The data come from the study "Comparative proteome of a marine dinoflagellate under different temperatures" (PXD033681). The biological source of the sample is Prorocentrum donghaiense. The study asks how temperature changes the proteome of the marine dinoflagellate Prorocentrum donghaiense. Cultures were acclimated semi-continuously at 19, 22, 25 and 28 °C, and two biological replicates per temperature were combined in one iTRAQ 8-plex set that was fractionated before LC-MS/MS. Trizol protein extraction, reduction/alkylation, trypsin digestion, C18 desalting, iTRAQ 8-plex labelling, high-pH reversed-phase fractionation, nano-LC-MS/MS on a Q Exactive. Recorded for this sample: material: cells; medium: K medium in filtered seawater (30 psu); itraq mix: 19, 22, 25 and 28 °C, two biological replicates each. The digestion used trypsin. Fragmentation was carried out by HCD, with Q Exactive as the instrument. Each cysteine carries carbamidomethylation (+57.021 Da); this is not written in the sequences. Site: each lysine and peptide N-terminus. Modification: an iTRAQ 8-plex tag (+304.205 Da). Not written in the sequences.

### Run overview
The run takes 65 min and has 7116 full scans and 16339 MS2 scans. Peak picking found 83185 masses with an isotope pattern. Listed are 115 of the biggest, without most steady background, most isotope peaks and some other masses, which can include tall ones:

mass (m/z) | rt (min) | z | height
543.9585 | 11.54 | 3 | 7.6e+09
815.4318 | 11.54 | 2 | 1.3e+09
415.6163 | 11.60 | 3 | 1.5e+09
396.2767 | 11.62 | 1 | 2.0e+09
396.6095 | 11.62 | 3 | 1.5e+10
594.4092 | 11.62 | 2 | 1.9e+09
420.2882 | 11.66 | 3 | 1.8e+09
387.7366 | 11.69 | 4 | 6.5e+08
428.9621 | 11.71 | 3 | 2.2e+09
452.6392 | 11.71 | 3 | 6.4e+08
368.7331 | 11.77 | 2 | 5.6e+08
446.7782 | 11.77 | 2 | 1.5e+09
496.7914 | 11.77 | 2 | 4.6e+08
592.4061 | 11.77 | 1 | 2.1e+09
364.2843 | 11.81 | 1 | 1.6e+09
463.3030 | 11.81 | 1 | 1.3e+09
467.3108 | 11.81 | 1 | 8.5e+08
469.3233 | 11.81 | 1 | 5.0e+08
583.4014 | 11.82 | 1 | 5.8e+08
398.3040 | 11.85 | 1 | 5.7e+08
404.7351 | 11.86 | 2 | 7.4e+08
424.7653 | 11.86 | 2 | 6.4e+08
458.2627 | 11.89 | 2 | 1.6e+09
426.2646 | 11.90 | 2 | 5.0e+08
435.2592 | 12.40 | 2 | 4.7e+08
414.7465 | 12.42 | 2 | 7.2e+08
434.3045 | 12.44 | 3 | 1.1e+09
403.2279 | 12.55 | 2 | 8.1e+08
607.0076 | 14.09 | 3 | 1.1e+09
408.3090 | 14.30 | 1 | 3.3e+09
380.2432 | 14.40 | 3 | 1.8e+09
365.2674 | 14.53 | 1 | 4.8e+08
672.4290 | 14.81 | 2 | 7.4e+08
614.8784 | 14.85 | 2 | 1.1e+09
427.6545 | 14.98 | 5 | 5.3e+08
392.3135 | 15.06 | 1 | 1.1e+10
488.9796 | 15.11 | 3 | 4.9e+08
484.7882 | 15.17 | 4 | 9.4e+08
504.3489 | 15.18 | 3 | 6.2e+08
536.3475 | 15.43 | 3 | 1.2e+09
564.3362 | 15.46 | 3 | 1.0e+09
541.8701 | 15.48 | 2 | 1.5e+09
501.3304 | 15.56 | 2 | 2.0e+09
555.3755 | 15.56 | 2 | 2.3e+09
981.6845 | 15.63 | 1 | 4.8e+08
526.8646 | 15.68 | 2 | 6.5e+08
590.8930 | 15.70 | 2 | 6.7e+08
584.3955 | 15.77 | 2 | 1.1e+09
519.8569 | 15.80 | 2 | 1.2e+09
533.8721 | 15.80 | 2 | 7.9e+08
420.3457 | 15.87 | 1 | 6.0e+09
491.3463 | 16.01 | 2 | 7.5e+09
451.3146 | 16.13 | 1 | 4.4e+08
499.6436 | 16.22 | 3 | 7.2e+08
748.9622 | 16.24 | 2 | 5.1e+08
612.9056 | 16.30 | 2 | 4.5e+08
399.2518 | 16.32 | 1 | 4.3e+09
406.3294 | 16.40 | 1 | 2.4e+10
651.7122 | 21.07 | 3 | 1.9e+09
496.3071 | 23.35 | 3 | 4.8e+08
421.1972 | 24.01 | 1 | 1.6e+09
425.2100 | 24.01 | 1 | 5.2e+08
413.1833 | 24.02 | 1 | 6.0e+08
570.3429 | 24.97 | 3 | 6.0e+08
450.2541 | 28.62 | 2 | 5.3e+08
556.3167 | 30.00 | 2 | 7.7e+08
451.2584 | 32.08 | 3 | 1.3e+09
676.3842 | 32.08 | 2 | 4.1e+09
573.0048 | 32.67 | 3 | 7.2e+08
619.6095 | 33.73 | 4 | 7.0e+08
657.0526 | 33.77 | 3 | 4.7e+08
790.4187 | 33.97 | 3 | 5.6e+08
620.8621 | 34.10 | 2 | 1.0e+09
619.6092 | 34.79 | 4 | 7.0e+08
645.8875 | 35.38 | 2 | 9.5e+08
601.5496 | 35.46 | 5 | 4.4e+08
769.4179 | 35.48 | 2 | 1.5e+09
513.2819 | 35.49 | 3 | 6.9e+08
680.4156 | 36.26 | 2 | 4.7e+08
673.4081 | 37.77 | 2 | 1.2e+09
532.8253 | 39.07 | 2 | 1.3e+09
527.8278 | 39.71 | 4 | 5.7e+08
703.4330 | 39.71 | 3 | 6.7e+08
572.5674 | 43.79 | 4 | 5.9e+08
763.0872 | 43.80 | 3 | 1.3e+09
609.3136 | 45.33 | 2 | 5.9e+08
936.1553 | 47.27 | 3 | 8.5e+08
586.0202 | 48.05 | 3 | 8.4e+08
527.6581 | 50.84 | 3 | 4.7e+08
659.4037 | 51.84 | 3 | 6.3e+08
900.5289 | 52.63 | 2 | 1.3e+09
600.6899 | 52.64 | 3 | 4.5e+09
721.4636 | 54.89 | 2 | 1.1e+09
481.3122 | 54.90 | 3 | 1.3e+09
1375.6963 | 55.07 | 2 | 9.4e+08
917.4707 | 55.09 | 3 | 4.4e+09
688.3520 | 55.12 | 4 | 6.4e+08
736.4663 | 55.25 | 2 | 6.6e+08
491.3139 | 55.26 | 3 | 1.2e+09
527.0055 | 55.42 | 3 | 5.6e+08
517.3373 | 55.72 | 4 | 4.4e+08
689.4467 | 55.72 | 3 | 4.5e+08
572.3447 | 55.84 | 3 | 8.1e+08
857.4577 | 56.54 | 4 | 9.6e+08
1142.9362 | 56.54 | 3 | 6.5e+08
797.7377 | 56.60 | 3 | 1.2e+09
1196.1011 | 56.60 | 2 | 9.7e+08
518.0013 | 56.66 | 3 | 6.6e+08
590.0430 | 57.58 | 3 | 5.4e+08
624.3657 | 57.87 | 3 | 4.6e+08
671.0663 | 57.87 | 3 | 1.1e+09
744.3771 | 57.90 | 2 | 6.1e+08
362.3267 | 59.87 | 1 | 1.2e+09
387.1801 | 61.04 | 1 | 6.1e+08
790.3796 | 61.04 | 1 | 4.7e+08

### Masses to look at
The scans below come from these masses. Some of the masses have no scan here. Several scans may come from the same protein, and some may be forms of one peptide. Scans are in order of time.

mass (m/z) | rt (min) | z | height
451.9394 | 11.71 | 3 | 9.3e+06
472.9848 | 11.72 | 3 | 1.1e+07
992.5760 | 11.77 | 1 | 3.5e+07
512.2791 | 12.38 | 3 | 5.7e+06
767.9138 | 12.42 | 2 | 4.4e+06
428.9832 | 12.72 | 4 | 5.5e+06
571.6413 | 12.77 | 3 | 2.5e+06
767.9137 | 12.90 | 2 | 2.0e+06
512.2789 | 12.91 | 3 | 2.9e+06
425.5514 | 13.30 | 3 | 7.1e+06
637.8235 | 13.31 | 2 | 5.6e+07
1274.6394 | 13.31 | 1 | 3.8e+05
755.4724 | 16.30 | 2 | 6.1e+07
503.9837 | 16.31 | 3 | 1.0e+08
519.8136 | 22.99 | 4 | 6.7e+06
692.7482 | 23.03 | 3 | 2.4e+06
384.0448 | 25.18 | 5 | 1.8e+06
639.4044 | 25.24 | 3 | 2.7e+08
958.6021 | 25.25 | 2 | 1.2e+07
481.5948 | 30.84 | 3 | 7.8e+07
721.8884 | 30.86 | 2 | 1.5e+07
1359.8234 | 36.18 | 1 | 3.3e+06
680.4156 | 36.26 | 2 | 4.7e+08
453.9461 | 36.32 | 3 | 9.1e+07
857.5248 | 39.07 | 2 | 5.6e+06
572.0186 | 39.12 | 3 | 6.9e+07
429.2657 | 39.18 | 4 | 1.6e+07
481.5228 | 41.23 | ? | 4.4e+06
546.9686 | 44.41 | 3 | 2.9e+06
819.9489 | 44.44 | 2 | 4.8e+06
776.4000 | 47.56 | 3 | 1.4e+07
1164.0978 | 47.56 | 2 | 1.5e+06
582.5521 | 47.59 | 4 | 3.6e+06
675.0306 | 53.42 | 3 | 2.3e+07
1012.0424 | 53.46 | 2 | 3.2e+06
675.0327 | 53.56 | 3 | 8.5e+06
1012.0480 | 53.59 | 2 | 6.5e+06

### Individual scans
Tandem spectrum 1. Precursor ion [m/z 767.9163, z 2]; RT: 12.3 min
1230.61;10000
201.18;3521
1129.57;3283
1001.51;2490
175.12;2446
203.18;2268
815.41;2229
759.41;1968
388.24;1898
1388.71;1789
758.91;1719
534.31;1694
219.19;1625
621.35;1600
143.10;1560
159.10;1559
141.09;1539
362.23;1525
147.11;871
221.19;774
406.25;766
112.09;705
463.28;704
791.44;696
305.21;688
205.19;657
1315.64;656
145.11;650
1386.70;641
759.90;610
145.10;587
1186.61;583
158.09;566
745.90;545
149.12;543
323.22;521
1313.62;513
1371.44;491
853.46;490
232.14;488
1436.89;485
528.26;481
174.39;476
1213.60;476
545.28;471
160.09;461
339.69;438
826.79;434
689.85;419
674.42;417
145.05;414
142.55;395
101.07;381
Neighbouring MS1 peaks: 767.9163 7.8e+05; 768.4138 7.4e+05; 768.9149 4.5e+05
Peptide: TGASVAQANAQGR [0.99]
From: Ankyrin repeat domain-containing protein (PCOR1329_LOCUS79571, A0ABN9XTP6, Prorocentrum cordatum)
Interpreted peaks:
175.12 y_1
232.14 y_2
545.28 y_5
815.41 y_8
1001.51 y_10
1129.57 y_12
406.25 b_1
463.28 b_2
534.31 b_3
621.35 b_4
791.44 b_6
158.09 y_1-NH3
528.26 y_5-NH3
758.91 parent-H2O 2+
759.41 parent-NH3 2+
101.07 Imm-Q
112.09 Imm-R-NH3

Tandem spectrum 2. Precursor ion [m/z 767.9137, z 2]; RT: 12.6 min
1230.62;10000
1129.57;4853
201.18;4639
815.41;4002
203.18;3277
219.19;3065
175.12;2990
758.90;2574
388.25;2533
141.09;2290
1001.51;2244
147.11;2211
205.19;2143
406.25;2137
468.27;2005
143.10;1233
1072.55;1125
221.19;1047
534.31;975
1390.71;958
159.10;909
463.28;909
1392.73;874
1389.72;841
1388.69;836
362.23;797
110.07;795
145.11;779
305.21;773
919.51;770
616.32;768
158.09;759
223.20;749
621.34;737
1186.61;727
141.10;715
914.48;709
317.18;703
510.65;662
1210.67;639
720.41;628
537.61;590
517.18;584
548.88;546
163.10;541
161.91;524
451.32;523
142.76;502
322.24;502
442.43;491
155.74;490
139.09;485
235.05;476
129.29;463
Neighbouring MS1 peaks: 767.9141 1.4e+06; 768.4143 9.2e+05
Same precursor as scan 1 and at about the same time. The peaks in common include scan 1's b_1, b_2, b_3, b_4, y_1, y_8, y_10 and y_12.
Peptide: TGASVAQANAQGR [0.95]
From: Ankyrin repeat domain-containing protein (PCOR1329_LOCUS79571, A0ABN9XTP6, Prorocentrum cordatum)
Interpreted peaks:
175.12 y_1
616.32 y_6
815.41 y_8
914.48 y_9
1001.51 y_10
1072.55 y_11
1129.57 y_12
406.25 b_1
463.28 b_2
534.31 b_3
621.34 b_4
720.41 b_5
919.51 b_7
158.09 y_1-NH3
758.90 parent-H2O 2+

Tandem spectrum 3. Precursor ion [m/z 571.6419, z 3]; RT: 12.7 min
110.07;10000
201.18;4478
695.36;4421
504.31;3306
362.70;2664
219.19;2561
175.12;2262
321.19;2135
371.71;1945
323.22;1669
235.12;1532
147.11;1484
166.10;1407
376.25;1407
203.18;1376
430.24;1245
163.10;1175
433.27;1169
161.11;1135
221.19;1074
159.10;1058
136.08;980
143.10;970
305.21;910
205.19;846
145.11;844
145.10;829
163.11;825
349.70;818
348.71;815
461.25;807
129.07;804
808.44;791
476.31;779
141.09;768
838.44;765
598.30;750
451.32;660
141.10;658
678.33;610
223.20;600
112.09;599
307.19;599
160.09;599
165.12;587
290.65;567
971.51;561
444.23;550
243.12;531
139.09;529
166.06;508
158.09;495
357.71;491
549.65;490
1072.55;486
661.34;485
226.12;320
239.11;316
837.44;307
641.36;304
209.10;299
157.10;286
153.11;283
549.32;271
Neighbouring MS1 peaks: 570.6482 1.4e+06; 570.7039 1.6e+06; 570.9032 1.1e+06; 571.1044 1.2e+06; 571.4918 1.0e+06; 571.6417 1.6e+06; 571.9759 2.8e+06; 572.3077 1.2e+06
Peptide: AGAHTYLPHTQGR [0.99]
From: Small ribosomal subunit protein uS7 domain-containing protein (PCOR1329_LOCUS67788, A0ABN9WM38, Prorocentrum cordatum)
Interpreted peaks:
175.12 y_1
461.25 y_4
598.30 y_5
695.36 y_6
808.44 y_7
971.51 y_8
1072.55 y_9
376.25 b_1
433.27 b_2
504.31 b_3
641.36 b_4
321.19 b_4 2+
371.71 b_5 2+
158.09 y_1-NH3
290.65 y_5-H2O 2+
678.33 y_6-NH3
362.70 b_5-H2O 2+
444.23 b_6-H2O 2+
476.31 a_3
129.07 int(GA)
209.10 int(AH)
235.12 int(PH)
239.11 int(HT)
110.07 Imm-H
112.09 Imm-R-NH3
136.08 Imm-Y

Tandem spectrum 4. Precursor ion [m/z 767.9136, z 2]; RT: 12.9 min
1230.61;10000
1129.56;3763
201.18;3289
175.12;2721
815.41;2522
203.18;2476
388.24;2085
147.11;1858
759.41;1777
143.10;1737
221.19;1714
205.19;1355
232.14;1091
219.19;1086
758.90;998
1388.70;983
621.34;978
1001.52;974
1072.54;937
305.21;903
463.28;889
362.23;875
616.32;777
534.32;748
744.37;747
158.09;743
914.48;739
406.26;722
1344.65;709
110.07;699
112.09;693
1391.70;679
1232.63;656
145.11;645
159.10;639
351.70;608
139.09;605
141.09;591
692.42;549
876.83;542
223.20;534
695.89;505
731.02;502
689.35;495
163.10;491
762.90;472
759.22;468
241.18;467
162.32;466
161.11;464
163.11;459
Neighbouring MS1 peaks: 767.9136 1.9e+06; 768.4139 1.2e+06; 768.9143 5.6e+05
Same precursor as scan 2 and at about the same time. Recurring here: that scan's b_4, y_1, y_6, y_8, y_9, y_10, y_11 and y_12.
Peptide: TGASVAQANAQGR [0.99]
From: Ankyrin repeat domain-containing protein (PCOR1329_LOCUS79571, A0ABN9XTP6, Prorocentrum cordatum)
Interpreted peaks:
175.12 y_1
232.14 y_2
616.32 y_6
744.37 y_7
815.41 y_8
914.48 y_9
1001.52 y_10
1072.54 y_11
1129.56 y_12
406.26 b_1
463.28 b_2
534.32 b_3
621.34 b_4
158.09 y_1-NH3
758.90 parent-H2O 2+
759.41 parent-NH3 2+
112.09 Imm-R-NH3

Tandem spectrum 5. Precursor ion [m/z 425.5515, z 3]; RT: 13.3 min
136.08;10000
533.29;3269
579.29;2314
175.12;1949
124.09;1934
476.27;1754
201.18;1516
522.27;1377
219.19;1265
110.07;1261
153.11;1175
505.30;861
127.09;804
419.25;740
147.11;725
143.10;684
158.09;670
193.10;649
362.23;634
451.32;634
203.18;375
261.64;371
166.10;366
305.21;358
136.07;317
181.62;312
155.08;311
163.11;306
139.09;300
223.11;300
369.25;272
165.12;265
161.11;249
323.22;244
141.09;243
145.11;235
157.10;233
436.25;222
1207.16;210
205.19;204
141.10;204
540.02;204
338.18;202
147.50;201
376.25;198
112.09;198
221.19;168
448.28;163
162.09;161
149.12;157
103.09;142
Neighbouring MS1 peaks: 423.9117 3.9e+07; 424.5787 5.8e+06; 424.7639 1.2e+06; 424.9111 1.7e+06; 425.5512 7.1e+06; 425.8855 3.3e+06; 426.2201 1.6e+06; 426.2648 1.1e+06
Peptide: GGGGYGPSYR [0.99]
From: Serine/threonine-protein phosphatase (PCOR1329_LOCUS66349, A0ABN9WG58, Prorocentrum cordatum)
Interpreted peaks:
175.12 y_1
338.18 y_2
522.27 y_4
261.64 y_4 2+
579.29 y_5
362.23 b_1
419.25 b_2
476.27 b_3
533.29 b_4
158.09 y_1-NH3
448.28 a_3
505.30 a_4
127.09 int(GP-CO)
155.08 int(GP)
112.09 Imm-R-NH3
136.08 Imm-Y
305.21 tag ion

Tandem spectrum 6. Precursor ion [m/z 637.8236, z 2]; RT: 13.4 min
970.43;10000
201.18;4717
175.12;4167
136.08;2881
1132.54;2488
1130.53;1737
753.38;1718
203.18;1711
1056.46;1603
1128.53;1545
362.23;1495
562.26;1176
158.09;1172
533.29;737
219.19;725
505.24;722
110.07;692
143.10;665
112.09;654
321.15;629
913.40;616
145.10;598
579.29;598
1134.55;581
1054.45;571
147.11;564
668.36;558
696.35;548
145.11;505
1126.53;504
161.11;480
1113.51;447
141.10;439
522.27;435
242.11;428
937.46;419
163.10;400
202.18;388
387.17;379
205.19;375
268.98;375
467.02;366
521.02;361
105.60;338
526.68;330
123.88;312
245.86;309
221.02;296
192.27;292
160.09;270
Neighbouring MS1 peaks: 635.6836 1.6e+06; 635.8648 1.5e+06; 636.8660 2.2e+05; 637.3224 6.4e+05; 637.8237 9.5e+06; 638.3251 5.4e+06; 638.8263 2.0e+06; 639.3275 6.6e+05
Same neutral mass as scan 5, at another charge and at about the same time. The peaks in common include scan 5's b_1, b_4, y_1, y_4 and y_5.
Peptide: GGGGYGPSYR [0.99]
From: Serine/threonine-protein phosphatase (PCOR1329_LOCUS66349, A0ABN9WG58, Prorocentrum cordatum)
Interpreted peaks:
175.12 y_1
522.27 y_4
579.29 y_5
913.40 y_9
362.23 b_1
533.29 b_4
696.35 b_5
753.38 b_6
937.46 b_8
158.09 y_1-NH3
321.15 y_2-NH3
505.24 y_4-NH3
562.26 y_5-NH3
668.36 a_5
242.11 int(GPS)
112.09 Imm-R-NH3
136.08 Imm-Y

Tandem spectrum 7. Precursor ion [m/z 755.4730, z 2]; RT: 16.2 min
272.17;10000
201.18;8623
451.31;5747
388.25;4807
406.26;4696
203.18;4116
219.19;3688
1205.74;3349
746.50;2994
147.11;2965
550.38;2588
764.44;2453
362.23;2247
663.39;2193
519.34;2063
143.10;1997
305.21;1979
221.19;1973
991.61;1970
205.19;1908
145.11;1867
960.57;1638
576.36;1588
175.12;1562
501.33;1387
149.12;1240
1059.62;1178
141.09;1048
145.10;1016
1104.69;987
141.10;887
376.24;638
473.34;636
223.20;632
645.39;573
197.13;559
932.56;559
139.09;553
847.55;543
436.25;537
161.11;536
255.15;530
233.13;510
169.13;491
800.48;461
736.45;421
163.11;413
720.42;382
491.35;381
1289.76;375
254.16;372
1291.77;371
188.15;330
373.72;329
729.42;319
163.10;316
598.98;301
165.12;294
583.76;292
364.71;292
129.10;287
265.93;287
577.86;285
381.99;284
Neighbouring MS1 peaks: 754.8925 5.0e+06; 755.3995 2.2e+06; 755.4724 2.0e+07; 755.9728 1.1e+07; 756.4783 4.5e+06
Peptide: TIGSTPVVK [0.99]
From: Tryptophan synthase beta chain-like PALP domain-containing protein (PCOR1329_LOCUS21593, A0ABN9RKH6, Prorocentrum cordatum)
Interpreted peaks:
451.31 y_1
550.38 y_2
746.50 y_4
847.55 y_5
991.61 y_7
1104.69 y_8
406.26 b_1
519.34 b_2
576.36 b_3
663.39 b_4
764.44 b_5
960.57 b_7
1059.62 b_8
501.33 b_2-H2O
645.39 b_4-H2O
491.35 a_2
736.45 a_5
932.56 a_7
305.21 tag ion

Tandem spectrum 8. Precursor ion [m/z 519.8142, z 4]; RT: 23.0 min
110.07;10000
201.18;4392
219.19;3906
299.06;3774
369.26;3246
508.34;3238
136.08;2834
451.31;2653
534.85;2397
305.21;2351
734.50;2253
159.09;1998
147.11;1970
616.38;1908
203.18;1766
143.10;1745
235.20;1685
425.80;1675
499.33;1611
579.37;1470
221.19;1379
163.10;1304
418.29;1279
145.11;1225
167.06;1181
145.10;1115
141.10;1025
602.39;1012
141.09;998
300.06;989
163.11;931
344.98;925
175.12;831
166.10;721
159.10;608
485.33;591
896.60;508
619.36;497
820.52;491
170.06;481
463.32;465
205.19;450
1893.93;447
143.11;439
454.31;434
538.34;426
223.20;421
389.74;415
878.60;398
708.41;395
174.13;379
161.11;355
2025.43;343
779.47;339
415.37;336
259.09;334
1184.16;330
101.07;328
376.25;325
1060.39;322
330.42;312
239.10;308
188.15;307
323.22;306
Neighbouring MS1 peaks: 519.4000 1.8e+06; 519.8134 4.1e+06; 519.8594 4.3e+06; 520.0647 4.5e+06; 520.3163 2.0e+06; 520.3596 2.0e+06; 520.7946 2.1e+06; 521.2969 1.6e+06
Peptide: KLFAYHEAGK [0.99]
From: AAA+ ATPase domain-containing protein (PCOR1329_LOCUS67048, A0ABN9WG62, Prorocentrum cordatum)
Interpreted peaks:
451.31 y_1
508.34 y_2
579.37 y_3
708.41 y_4
369.26 b_1 2+
425.80 b_2 2+
499.33 b_3 2+
534.85 b_4 2+
616.38 b_5 2+
110.07 Imm-H
136.08 Imm-Y
305.21 tag ion

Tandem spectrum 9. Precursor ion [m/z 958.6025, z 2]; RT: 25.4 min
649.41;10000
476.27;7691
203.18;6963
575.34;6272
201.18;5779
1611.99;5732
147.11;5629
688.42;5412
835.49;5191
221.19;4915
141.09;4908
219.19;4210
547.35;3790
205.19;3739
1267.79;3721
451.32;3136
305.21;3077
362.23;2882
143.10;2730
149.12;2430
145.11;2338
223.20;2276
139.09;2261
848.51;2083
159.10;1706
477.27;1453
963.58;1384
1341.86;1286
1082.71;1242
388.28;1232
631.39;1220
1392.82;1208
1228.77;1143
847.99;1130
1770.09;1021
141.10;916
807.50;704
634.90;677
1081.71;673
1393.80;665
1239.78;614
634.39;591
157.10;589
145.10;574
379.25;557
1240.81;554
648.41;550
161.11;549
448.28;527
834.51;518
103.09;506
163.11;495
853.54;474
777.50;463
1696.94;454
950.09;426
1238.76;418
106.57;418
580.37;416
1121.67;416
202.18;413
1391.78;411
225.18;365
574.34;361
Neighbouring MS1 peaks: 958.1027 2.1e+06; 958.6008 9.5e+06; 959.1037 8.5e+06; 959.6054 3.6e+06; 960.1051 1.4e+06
Peptide: GNVLFKPTK [0.99]
From: Phosphoribosyl-AMP cyclohydrolase (PCOR1329_LOCUS21886, A0ABN9RNZ8, Prorocentrum cordatum)
Interpreted peaks:
451.32 y_1
649.41 y_3
1081.71 y_4
1228.77 y_5
1341.86 y_6
362.23 b_1
476.27 b_2
575.34 b_3
688.42 b_4
835.49 b_5
1267.79 b_6
634.39 b_6 2+
448.28 a_2
547.35 a_3
807.50 a_5
950.09 parent-NH3 2+
634.90 b_6 2+ 13C

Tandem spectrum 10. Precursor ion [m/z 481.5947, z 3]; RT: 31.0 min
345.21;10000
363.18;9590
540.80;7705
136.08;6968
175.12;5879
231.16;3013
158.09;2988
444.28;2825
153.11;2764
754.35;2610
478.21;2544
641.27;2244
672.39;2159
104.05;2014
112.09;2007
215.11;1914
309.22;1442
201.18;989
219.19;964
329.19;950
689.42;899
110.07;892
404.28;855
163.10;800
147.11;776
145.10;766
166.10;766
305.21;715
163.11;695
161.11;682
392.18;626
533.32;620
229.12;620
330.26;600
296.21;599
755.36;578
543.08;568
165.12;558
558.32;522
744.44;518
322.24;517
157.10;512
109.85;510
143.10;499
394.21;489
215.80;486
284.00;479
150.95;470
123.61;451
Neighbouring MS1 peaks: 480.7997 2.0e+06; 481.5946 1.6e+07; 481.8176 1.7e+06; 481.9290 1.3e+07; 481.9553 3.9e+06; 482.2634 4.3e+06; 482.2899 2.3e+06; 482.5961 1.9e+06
Peptide: RIDLYDMGR [0.99]
From: AAA+ ATPase domain-containing protein (PCOR1329_LOCUS67048, A0ABN9WG62, Prorocentrum cordatum)
Interpreted peaks:
175.12 y_1
363.18 y_3
478.21 y_4
641.27 y_5
754.35 y_6
231.16 b_1 2+
689.42 b_3
345.21 b_3 2+
540.80 b_6 2+
158.09 y_1-NH3
215.11 y_2-NH3
672.39 b_3-NH3
229.12 int(ID)
392.18 int(DLY)
104.05 Imm-M
112.09 Imm-R-NH3
136.08 Imm-Y
305.21 tag ion

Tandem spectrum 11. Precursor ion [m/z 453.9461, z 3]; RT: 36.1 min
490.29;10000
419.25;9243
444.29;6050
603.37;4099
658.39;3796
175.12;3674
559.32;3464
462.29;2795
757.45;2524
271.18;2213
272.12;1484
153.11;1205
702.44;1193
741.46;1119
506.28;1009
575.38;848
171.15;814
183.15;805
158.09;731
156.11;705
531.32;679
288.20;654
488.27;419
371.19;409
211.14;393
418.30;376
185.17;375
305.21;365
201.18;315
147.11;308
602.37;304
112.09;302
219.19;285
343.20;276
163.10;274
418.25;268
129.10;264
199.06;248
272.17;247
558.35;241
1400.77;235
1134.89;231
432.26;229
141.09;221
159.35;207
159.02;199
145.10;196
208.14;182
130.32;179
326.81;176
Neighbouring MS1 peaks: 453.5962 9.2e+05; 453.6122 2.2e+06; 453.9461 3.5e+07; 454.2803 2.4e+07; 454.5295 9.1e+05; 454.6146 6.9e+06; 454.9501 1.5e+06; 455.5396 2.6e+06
Peptide: NALVVDGVIR [0.99]
From: 40S ribosomal protein S12 (PCOR1329_LOCUS33284, A0ABN9SWL0, Prorocentrum cordatum)
Interpreted peaks:
175.12 y_1
288.20 y_2
444.29 y_4
559.32 y_5
658.39 y_6
757.45 y_7
419.25 b_1
490.29 b_2
603.37 b_3
702.44 b_4
158.09 y_1-NH3
271.18 y_2-NH3
462.29 a_2
575.38 a_3
272.12 int(VDG)
371.19 int(VVDG)
112.09 Imm-R-NH3
305.21 tag ion

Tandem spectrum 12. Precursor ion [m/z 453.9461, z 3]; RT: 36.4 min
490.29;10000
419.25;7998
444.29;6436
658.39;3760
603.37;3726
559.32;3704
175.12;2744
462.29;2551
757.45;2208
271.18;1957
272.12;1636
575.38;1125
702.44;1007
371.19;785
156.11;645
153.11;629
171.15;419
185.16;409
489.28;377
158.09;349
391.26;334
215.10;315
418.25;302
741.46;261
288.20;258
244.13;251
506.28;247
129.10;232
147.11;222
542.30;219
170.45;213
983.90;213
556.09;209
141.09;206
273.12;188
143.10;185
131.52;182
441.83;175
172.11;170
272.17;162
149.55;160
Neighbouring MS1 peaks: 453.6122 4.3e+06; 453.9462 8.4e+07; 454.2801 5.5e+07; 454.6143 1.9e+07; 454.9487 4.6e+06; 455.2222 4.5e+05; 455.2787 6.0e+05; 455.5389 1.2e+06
The same precursor as scan 11 and at about the same time. Recurring here: scan 11's b_3, b_4, y_1, y_2, y_4, y_5, y_6 and y_7.
Peptide: NALVVDGVIR [0.99]
From: 40S ribosomal protein S12 (PCOR1329_LOCUS33284, A0ABN9SWL0, Prorocentrum cordatum)
Interpreted peaks:
175.12 y_1
288.20 y_2
444.29 y_4
559.32 y_5
658.39 y_6
757.45 y_7
419.25 b_1
490.29 b_2
603.37 b_3
702.44 b_4
158.09 y_1-NH3
271.18 y_2-NH3
542.30 y_5-NH3
391.26 a_1
462.29 a_2
575.38 a_3
215.10 int(VD)
272.12 int(VDG)
371.19 int(VVDG)

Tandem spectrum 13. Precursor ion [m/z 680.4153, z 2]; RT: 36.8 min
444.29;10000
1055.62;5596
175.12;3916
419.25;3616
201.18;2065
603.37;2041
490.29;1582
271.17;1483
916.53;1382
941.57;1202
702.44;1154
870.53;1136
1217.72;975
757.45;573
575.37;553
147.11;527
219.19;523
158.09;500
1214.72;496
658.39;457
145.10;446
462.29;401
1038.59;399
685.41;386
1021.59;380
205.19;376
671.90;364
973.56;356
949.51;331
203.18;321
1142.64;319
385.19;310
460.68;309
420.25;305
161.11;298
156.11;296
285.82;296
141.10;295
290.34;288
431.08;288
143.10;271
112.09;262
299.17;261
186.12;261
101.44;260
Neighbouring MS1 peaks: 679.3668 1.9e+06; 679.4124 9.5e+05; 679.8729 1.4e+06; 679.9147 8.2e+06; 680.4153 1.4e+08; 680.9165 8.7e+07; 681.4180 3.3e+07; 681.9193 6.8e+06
The same neutral mass as scan 11, at another charge. The peaks in common include that scan's b_1, b_2, b_3, b_4, y_1, y_4, y_6 and y_7.
Peptide: NALVVDGVIR [0.99]
From: 40S ribosomal protein S12 (PCOR1329_LOCUS33284, A0ABN9SWL0, Prorocentrum cordatum)
Interpreted peaks:
175.12 y_1
444.29 y_4
658.39 y_6
757.45 y_7
870.53 y_8
941.57 y_9
419.25 b_1
490.29 b_2
603.37 b_3
702.44 b_4
916.53 b_6
973.56 b_7
158.09 y_1-NH3
271.17 y_2-NH3
685.41 b_4-NH3
462.29 a_2
575.37 a_3
671.90 parent-NH3 2+
112.09 Imm-R-NH3

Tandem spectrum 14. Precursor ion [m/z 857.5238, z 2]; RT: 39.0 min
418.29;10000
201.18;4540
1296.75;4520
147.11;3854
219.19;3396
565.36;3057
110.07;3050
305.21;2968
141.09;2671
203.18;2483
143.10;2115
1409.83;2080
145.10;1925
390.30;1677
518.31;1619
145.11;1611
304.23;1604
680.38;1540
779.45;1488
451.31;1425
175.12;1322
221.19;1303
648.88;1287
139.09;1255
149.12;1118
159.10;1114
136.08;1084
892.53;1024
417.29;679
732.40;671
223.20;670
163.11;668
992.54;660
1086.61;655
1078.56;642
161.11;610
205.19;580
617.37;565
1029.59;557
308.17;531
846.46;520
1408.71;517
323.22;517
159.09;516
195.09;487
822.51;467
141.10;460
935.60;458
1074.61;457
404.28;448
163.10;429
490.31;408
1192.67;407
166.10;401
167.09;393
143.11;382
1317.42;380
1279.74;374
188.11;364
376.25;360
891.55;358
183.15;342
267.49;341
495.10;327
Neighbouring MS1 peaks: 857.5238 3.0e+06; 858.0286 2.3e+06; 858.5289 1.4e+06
Peptide: LPLGHLVDNK [0.99]
From: Serine/threonine-protein phosphatase (PCOR1329_LOCUS66349, A0ABN9WG58, Prorocentrum cordatum)
Interpreted peaks:
451.31 y_1
565.36 y_2
680.38 y_3
779.45 y_4
892.53 y_5
1029.59 y_6
1086.61 y_7
1296.75 y_9
648.88 y_9 2+
418.29 b_1
822.51 b_5
935.60 b_6
390.30 a_1
308.17 int(LGH)
518.31 int(PLGHL)
617.37 int(PLGHLV)
110.07 Imm-H
305.21 tag ion

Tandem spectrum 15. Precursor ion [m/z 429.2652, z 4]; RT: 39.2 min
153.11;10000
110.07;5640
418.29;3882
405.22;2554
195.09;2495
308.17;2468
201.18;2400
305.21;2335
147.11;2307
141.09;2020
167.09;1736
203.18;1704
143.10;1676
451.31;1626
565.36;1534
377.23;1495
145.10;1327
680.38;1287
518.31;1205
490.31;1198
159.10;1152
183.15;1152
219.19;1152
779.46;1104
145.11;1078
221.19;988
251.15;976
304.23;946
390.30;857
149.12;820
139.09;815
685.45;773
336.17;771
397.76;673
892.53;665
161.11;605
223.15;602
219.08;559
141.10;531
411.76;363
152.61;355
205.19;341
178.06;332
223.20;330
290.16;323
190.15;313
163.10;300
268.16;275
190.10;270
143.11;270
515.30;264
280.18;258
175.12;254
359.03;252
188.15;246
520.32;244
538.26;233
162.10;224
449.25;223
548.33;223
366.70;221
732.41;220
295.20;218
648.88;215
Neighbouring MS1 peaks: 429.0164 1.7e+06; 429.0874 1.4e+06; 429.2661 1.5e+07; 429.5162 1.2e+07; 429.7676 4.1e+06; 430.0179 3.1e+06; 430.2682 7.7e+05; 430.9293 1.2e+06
The same neutral mass as scan 14, at another charge and at about the same time. Recurring here: scan 14's b_1, y_1, y_2, y_3, y_4, y_5 and y_9 2+.
Peptide: LPLGHLVDNK [0.99]
From: Serine/threonine-protein phosphatase (PCOR1329_LOCUS66349, A0ABN9WG58, Prorocentrum cordatum)
Interpreted peaks:
451.31 y_1
565.36 y_2
680.38 y_3
779.46 y_4
892.53 y_5
515.30 y_6 2+
648.88 y_9 2+
418.29 b_1
685.45 b_4
411.76 b_5 2+
548.33 y_2-NH3
390.30 a_1
268.16 int(PLG)
308.17 int(LGH)
110.07 Imm-H
305.21 tag ion

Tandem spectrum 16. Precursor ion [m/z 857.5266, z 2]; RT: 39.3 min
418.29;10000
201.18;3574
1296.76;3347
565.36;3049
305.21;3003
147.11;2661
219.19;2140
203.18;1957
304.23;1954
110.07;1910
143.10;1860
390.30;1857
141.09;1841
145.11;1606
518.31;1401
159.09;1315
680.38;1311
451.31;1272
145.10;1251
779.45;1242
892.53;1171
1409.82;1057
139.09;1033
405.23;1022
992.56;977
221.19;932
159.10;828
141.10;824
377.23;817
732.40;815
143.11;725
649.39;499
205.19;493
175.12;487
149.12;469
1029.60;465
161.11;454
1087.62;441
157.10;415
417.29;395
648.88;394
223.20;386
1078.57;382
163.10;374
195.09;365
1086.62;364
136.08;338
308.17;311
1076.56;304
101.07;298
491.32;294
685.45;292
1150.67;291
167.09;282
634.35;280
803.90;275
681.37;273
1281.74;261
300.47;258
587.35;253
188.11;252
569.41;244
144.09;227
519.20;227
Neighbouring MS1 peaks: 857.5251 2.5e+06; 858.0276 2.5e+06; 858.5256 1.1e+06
The same precursor as scan 14 and at about the same time. Shared peaks include scan 14's y_2, y_3, y_4, y_5, y_6, y_7, y_9 and y_9 2+.
Peptide: LPLGHLVDNK [0.99]
From: Serine/threonine-protein phosphatase (PCOR1329_LOCUS66349, A0ABN9WG58, Prorocentrum cordatum)
Interpreted peaks:
451.31 y_1
565.36 y_2
680.38 y_3
779.45 y_4
892.53 y_5
1029.60 y_6
1086.62 y_7
1296.76 y_9
648.88 y_9 2+
418.29 b_1
685.45 b_4
390.30 a_1
308.17 int(LGH)
110.07 Imm-H
305.21 tag ion
649.39 y_9 2+ 13C
1087.62 y_7 13C

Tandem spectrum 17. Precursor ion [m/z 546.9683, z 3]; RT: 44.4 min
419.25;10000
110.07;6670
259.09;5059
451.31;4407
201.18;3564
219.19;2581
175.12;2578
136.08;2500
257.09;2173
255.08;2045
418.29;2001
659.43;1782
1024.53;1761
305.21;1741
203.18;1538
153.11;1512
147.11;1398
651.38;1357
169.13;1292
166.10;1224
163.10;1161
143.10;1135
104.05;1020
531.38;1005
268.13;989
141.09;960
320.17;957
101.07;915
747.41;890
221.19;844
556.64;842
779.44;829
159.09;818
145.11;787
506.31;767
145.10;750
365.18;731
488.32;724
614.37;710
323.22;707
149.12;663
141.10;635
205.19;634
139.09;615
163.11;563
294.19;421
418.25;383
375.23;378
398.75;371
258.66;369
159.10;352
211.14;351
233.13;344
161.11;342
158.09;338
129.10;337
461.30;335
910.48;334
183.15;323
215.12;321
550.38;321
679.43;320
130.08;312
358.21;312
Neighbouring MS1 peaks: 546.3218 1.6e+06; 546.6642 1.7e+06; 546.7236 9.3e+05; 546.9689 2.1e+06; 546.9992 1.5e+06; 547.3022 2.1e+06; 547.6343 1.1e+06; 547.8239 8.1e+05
Peptide: NPVNMQYLSIR [0.99]
From: Sm domain-containing protein (PCOR1329_LOCUS12361, A0ABN9QM11, Prorocentrum cordatum)
Interpreted peaks:
175.12 y_1
375.23 y_3
488.32 y_4
651.38 y_5
779.44 y_6
910.48 y_7
1024.53 y_8
419.25 b_1
158.09 y_1-NH3
358.21 y_3-NH3
101.07 Imm-Q
104.05 Imm-M
136.08 Imm-Y

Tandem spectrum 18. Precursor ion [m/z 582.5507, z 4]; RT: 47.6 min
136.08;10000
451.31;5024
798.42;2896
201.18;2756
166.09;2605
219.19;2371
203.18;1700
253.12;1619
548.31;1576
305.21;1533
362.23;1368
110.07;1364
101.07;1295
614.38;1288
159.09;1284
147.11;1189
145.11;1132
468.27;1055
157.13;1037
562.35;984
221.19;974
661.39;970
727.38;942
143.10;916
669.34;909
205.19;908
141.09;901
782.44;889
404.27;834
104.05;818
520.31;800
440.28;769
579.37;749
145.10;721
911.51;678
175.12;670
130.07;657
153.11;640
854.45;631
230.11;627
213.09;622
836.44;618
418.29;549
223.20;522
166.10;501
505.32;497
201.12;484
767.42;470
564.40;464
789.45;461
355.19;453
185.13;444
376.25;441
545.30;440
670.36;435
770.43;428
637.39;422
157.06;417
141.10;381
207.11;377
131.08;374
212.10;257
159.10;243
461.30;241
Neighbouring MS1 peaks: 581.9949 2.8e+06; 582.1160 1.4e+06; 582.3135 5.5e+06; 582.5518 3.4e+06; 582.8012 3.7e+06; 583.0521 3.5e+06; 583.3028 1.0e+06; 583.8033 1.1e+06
Peptide: GWLQTQAM[Oxidation]SDFYQK [0.60]
From: Ankyrin repeat domain-containing protein (PCOR1329_LOCUS79571, A0ABN9XTP6, Prorocentrum cordatum), if the peptide is right
Interpreted peaks:
451.31 y_1
579.37 y_2
362.23 b_1
548.31 b_2
661.39 b_3
789.45 b_4
562.35 y_2-NH3
520.31 a_2
101.07 Imm-Q
104.05 Imm-M
136.08 Imm-Y
159.09 Imm-W
305.21 tag ion

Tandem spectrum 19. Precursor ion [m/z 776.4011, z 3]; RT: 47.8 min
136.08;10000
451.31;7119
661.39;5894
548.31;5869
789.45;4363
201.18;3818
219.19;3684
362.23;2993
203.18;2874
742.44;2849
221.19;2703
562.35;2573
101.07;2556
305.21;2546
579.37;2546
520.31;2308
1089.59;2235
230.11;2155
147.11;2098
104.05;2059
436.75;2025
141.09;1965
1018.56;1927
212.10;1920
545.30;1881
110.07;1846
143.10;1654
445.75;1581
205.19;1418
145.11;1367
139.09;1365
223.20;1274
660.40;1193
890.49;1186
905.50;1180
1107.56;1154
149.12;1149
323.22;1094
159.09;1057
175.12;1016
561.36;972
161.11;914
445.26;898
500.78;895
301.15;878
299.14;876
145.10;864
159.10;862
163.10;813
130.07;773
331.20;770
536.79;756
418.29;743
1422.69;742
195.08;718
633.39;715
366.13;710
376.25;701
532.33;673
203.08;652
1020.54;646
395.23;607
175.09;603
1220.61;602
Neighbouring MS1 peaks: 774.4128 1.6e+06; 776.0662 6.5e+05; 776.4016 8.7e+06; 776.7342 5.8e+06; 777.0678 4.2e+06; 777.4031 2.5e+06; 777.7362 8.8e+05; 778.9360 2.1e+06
Peptide: GWLQTQAM[Oxidation]SDFYQK [0.99]
From: Ankyrin repeat domain-containing protein (PCOR1329_LOCUS79571, A0ABN9XTP6, Prorocentrum cordatum)
Interpreted peaks:
451.31 y_1
579.37 y_2
742.44 y_3
445.26 y_4 2+
362.23 b_1
548.31 b_2
661.39 b_3
789.45 b_4
890.49 b_5
1018.56 b_6
1089.59 b_7
561.36 y_2-H2O
562.35 y_2-NH3
436.75 y_4-NH3 2+
520.31 a_2
633.39 a_3
212.10 int(QT-H2O)
230.11 int(QT)
301.15 int(TQA)
101.07 Imm-Q
104.05 Imm-M
136.08 Imm-Y
159.09 Imm-W

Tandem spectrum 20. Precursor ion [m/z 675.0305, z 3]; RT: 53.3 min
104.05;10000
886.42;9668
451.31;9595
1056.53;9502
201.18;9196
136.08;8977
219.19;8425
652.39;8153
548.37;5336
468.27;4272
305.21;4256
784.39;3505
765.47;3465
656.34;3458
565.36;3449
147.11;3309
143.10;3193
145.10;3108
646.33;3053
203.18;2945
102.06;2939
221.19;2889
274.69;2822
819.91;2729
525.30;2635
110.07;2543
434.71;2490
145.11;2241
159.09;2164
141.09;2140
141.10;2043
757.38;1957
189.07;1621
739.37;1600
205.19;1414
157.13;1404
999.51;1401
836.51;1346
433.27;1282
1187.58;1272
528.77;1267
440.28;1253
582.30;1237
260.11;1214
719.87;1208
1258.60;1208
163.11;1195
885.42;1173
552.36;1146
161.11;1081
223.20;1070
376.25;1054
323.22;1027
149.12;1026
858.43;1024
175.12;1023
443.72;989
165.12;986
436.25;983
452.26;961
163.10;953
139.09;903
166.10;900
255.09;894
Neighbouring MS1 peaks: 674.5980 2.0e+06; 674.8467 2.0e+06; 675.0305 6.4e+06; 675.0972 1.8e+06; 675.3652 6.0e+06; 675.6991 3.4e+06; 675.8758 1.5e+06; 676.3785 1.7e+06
Peptide: YGMTEIGMALSNK [0.99]
From: Uncharacterized protein (PCOR1329_LOCUS7362, A0ABN9Q6I6, Prorocentrum cordatum)
Interpreted peaks:
451.31 y_1
565.36 y_2
652.39 y_3
765.47 y_4
836.51 y_5
468.27 b_1
525.30 b_2
656.34 b_3
757.38 b_4
886.42 b_5
999.51 b_6
1056.53 b_7
1187.58 b_8
1258.60 b_9
739.37 b_4-H2O
440.28 a_1
858.43 a_5
189.07 int(GM)
260.11 int(GMA)
102.06 Imm-E
104.05 Imm-M
136.08 Imm-Y
305.21 tag ion

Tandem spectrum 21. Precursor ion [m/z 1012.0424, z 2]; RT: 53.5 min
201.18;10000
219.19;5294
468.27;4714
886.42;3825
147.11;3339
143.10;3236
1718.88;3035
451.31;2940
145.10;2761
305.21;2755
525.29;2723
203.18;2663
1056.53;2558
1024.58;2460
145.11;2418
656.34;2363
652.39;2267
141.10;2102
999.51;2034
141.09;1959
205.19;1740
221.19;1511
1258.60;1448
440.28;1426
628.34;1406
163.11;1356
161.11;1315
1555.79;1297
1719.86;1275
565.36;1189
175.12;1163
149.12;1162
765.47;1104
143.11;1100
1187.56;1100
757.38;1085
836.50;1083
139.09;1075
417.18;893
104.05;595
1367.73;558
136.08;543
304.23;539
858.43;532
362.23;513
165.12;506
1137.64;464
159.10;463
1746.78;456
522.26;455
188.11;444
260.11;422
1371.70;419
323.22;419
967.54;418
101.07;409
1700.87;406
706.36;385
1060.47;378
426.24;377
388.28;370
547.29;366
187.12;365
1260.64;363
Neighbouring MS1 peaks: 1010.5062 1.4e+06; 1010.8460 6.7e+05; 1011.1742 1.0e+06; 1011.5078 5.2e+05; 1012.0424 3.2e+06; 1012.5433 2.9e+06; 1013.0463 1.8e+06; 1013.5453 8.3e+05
Same neutral mass as scan 20, at another charge and at about the same time. Recurring here: that scan's b_7, b_8, b_9, y_1, y_2, y_3, y_4 and y_5.
Peptide: YGMTEIGMALSNK [0.99]
From: Uncharacterized protein (PCOR1329_LOCUS7362, A0ABN9Q6I6, Prorocentrum cordatum)
Interpreted peaks:
451.31 y_1
565.36 y_2
652.39 y_3
765.47 y_4
836.50 y_5
967.54 y_6
1024.58 y_7
1137.64 y_8
1367.73 y_10
1555.79 y_12
468.27 b_1
525.29 b_2
656.34 b_3
757.38 b_4
886.42 b_5
999.51 b_6
1056.53 b_7
1187.56 b_8
1258.60 b_9
1371.70 b_10
440.28 a_1
628.34 a_3
858.43 a_5
260.11 int(GMA)
104.05 Imm-M
136.08 Imm-Y
305.21 tag ion

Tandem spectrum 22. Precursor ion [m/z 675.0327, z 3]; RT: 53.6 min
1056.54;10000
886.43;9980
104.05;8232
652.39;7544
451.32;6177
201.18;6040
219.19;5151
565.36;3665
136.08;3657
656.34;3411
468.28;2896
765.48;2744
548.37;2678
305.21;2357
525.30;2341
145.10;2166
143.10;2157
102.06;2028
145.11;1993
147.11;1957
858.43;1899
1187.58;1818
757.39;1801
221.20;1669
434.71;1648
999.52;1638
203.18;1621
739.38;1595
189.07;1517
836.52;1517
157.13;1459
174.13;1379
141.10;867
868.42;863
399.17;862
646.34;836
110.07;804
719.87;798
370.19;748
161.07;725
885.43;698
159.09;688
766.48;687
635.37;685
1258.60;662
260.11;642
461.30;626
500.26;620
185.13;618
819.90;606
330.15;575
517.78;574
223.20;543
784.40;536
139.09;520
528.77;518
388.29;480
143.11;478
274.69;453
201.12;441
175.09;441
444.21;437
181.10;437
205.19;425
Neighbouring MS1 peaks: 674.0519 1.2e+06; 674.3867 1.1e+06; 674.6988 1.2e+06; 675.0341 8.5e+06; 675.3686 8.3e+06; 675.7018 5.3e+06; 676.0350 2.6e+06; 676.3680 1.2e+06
Same neutral mass as scan 21, in a different charge state and at about the same time. Shared peaks include that scan's b_7, b_8, b_9, y_1, y_2, y_3, y_4 and y_5.
Peptide: YGMTEIGMALSNK [0.99]
From: Uncharacterized protein (PCOR1329_LOCUS7362, A0ABN9Q6I6, Prorocentrum cordatum)
Interpreted peaks:
451.32 y_1
565.36 y_2
652.39 y_3
765.48 y_4
836.52 y_5
468.28 b_1
525.30 b_2
656.34 b_3
757.39 b_4
886.43 b_5
999.52 b_6
1056.54 b_7
1187.58 b_8
1258.60 b_9
635.37 y_3-NH3
739.38 b_4-H2O
868.42 b_5-H2O
858.43 a_5
157.13 int(AL-CO)
161.07 int(GM-CO)
185.13 int(AL)
189.07 int(GM)
201.12 int(LS)
260.11 int(GMA)
102.06 Imm-E
104.05 Imm-M
136.08 Imm-Y
305.21 tag ion

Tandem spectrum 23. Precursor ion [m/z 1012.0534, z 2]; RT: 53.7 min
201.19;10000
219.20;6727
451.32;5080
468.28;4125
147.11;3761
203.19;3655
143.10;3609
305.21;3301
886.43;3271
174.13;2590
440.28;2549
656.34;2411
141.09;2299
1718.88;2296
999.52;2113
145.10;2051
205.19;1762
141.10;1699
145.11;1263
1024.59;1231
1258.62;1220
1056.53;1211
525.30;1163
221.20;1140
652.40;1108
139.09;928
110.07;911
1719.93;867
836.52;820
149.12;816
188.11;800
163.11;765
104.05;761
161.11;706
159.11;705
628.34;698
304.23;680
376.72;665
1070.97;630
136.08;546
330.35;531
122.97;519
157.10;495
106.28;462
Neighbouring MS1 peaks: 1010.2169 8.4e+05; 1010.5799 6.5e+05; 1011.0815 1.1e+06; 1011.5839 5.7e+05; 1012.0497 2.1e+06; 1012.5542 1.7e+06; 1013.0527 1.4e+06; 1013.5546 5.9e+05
The same neutral mass as scan 22, at another charge and at about the same time. Shared peaks include that scan's b_3, b_5, b_6, b_7, b_9, y_1, y_3 and y_5.
Peptide: YGMTEIGMALSNK [0.90]
From: Uncharacterized protein (PCOR1329_LOCUS7362, A0ABN9Q6I6, Prorocentrum cordatum)
Interpreted peaks:
451.32 y_1
652.40 y_3
836.52 y_5
1024.59 y_7
468.28 b_1
525.30 b_2
656.34 b_3
886.43 b_5
999.52 b_6
1056.53 b_7
1258.62 b_9
440.28 a_1
628.34 a_3
104.05 Imm-M
136.08 Imm-Y
305.21 tag ion

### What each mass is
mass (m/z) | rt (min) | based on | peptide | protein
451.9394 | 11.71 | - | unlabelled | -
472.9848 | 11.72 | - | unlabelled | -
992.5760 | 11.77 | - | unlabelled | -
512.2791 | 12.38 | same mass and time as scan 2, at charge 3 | TGASVAQANAQGR | Ankyrin repeat domain-containing protein (A0ABN9XTP6)
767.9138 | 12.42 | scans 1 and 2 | TGASVAQANAQGR | Ankyrin repeat domain-containing protein (A0ABN9XTP6)
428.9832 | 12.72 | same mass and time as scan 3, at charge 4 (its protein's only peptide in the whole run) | AGAHTYLPHTQGR | Small ribosomal subunit protein uS7 domain-containing protein (A0ABN9WM38) (rests on one peptide)
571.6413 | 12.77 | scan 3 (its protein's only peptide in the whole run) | AGAHTYLPHTQGR | Small ribosomal subunit protein uS7 domain-containing protein (A0ABN9WM38) (rests on one peptide)
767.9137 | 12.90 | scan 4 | TGASVAQANAQGR | Ankyrin repeat domain-containing protein (A0ABN9XTP6)
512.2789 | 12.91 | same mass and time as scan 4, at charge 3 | TGASVAQANAQGR | Ankyrin repeat domain-containing protein (A0ABN9XTP6)
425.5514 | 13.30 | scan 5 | GGGGYGPSYR | Serine/threonine-protein phosphatase (A0ABN9WG58)
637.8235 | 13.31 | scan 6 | GGGGYGPSYR | Serine/threonine-protein phosphatase (A0ABN9WG58)
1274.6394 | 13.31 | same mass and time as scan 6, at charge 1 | GGGGYGPSYR | Serine/threonine-protein phosphatase (A0ABN9WG58)
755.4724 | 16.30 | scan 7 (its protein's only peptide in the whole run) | TIGSTPVVK | Tryptophan synthase beta chain-like PALP domain-containing protein (A0ABN9RKH6) (rests on one peptide)
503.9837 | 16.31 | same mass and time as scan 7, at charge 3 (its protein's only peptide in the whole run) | TIGSTPVVK | Tryptophan synthase beta chain-like PALP domain-containing protein (A0ABN9RKH6) (rests on one peptide)
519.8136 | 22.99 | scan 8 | KLFAYHEAGK | AAA+ ATPase domain-containing protein (A0ABN9WG62)
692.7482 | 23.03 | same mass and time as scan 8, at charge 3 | KLFAYHEAGK | AAA+ ATPase domain-containing protein (A0ABN9WG62)
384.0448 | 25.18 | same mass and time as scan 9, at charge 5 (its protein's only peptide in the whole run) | GNVLFKPTK | Phosphoribosyl-AMP cyclohydrolase (A0ABN9RNZ8) (rests on one peptide)
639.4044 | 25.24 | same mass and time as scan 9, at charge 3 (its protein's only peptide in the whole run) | GNVLFKPTK | Phosphoribosyl-AMP cyclohydrolase (A0ABN9RNZ8) (rests on one peptide)
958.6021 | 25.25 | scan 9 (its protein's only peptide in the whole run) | GNVLFKPTK | Phosphoribosyl-AMP cyclohydrolase (A0ABN9RNZ8) (rests on one peptide)
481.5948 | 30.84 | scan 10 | RIDLYDMGR | AAA+ ATPase domain-containing protein (A0ABN9WG62)
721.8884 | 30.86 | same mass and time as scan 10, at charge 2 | RIDLYDMGR | AAA+ ATPase domain-containing protein (A0ABN9WG62)
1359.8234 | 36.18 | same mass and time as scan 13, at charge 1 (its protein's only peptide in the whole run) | NALVVDGVIR | 40S ribosomal protein S12 (A0ABN9SWL0) (rests on one peptide)
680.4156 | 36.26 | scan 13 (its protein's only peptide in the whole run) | NALVVDGVIR | 40S ribosomal protein S12 (A0ABN9SWL0) (rests on one peptide)
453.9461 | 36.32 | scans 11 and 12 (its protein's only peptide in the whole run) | NALVVDGVIR | 40S ribosomal protein S12 (A0ABN9SWL0) (rests on one peptide)
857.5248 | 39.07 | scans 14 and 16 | LPLGHLVDNK | Serine/threonine-protein phosphatase (A0ABN9WG58)
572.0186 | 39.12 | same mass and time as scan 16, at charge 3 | LPLGHLVDNK | Serine/threonine-protein phosphatase (A0ABN9WG58)
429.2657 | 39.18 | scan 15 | LPLGHLVDNK | Serine/threonine-protein phosphatase (A0ABN9WG58)
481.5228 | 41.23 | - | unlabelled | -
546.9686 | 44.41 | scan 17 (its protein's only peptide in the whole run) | NPVNMQYLSIR | Sm domain-containing protein (A0ABN9QM11) (rests on one peptide)
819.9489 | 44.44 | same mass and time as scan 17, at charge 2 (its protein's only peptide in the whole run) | NPVNMQYLSIR | Sm domain-containing protein (A0ABN9QM11) (rests on one peptide)
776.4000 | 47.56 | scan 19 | GWLQTQAM[Oxidation]SDFYQK | Ankyrin repeat domain-containing protein (A0ABN9XTP6)
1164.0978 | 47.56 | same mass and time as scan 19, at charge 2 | GWLQTQAM[Oxidation]SDFYQK | Ankyrin repeat domain-containing protein (A0ABN9XTP6)
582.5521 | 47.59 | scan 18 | GWLQTQAM[Oxidation]SDFYQK (uncertain) | Ankyrin repeat domain-containing protein (A0ABN9XTP6), if the peptide is right
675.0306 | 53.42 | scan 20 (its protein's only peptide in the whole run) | YGMTEIGMALSNK | Uncharacterized protein (A0ABN9Q6I6) (rests on one peptide)
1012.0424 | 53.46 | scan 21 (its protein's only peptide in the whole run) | YGMTEIGMALSNK | Uncharacterized protein (A0ABN9Q6I6) (rests on one peptide)
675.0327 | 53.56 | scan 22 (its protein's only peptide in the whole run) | YGMTEIGMALSNK | Uncharacterized protein (A0ABN9Q6I6) (rests on one peptide)
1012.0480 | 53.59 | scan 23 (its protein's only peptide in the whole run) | YGMTEIGMALSNK | Uncharacterized protein (A0ABN9Q6I6) (rests on one peptide)

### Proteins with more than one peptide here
- Scans 1, 2, 4 and 19: 2 peptides of Ankyrin repeat domain-containing protein (PCOR1329_LOCUS79571, A0ABN9XTP6, Prorocentrum cordatum). These scans cover residues 61-74 and 233-245 of its 366 residues. Scan 18 may belong here too.
- Scans 5, 6, 14, 15 and 16: 2 peptides of Serine/threonine-protein phosphatase (PCOR1329_LOCUS66349, A0ABN9WG58, Prorocentrum cordatum). These scans cover residues 254-263 and 346-355 of its 705 residues.
- Scans 8 and 10: 2 peptides of AAA+ ATPase domain-containing protein (PCOR1329_LOCUS67048, A0ABN9WG62, Prorocentrum cordatum). These scans cover residues 125-133 and 489-498 of its 676 residues.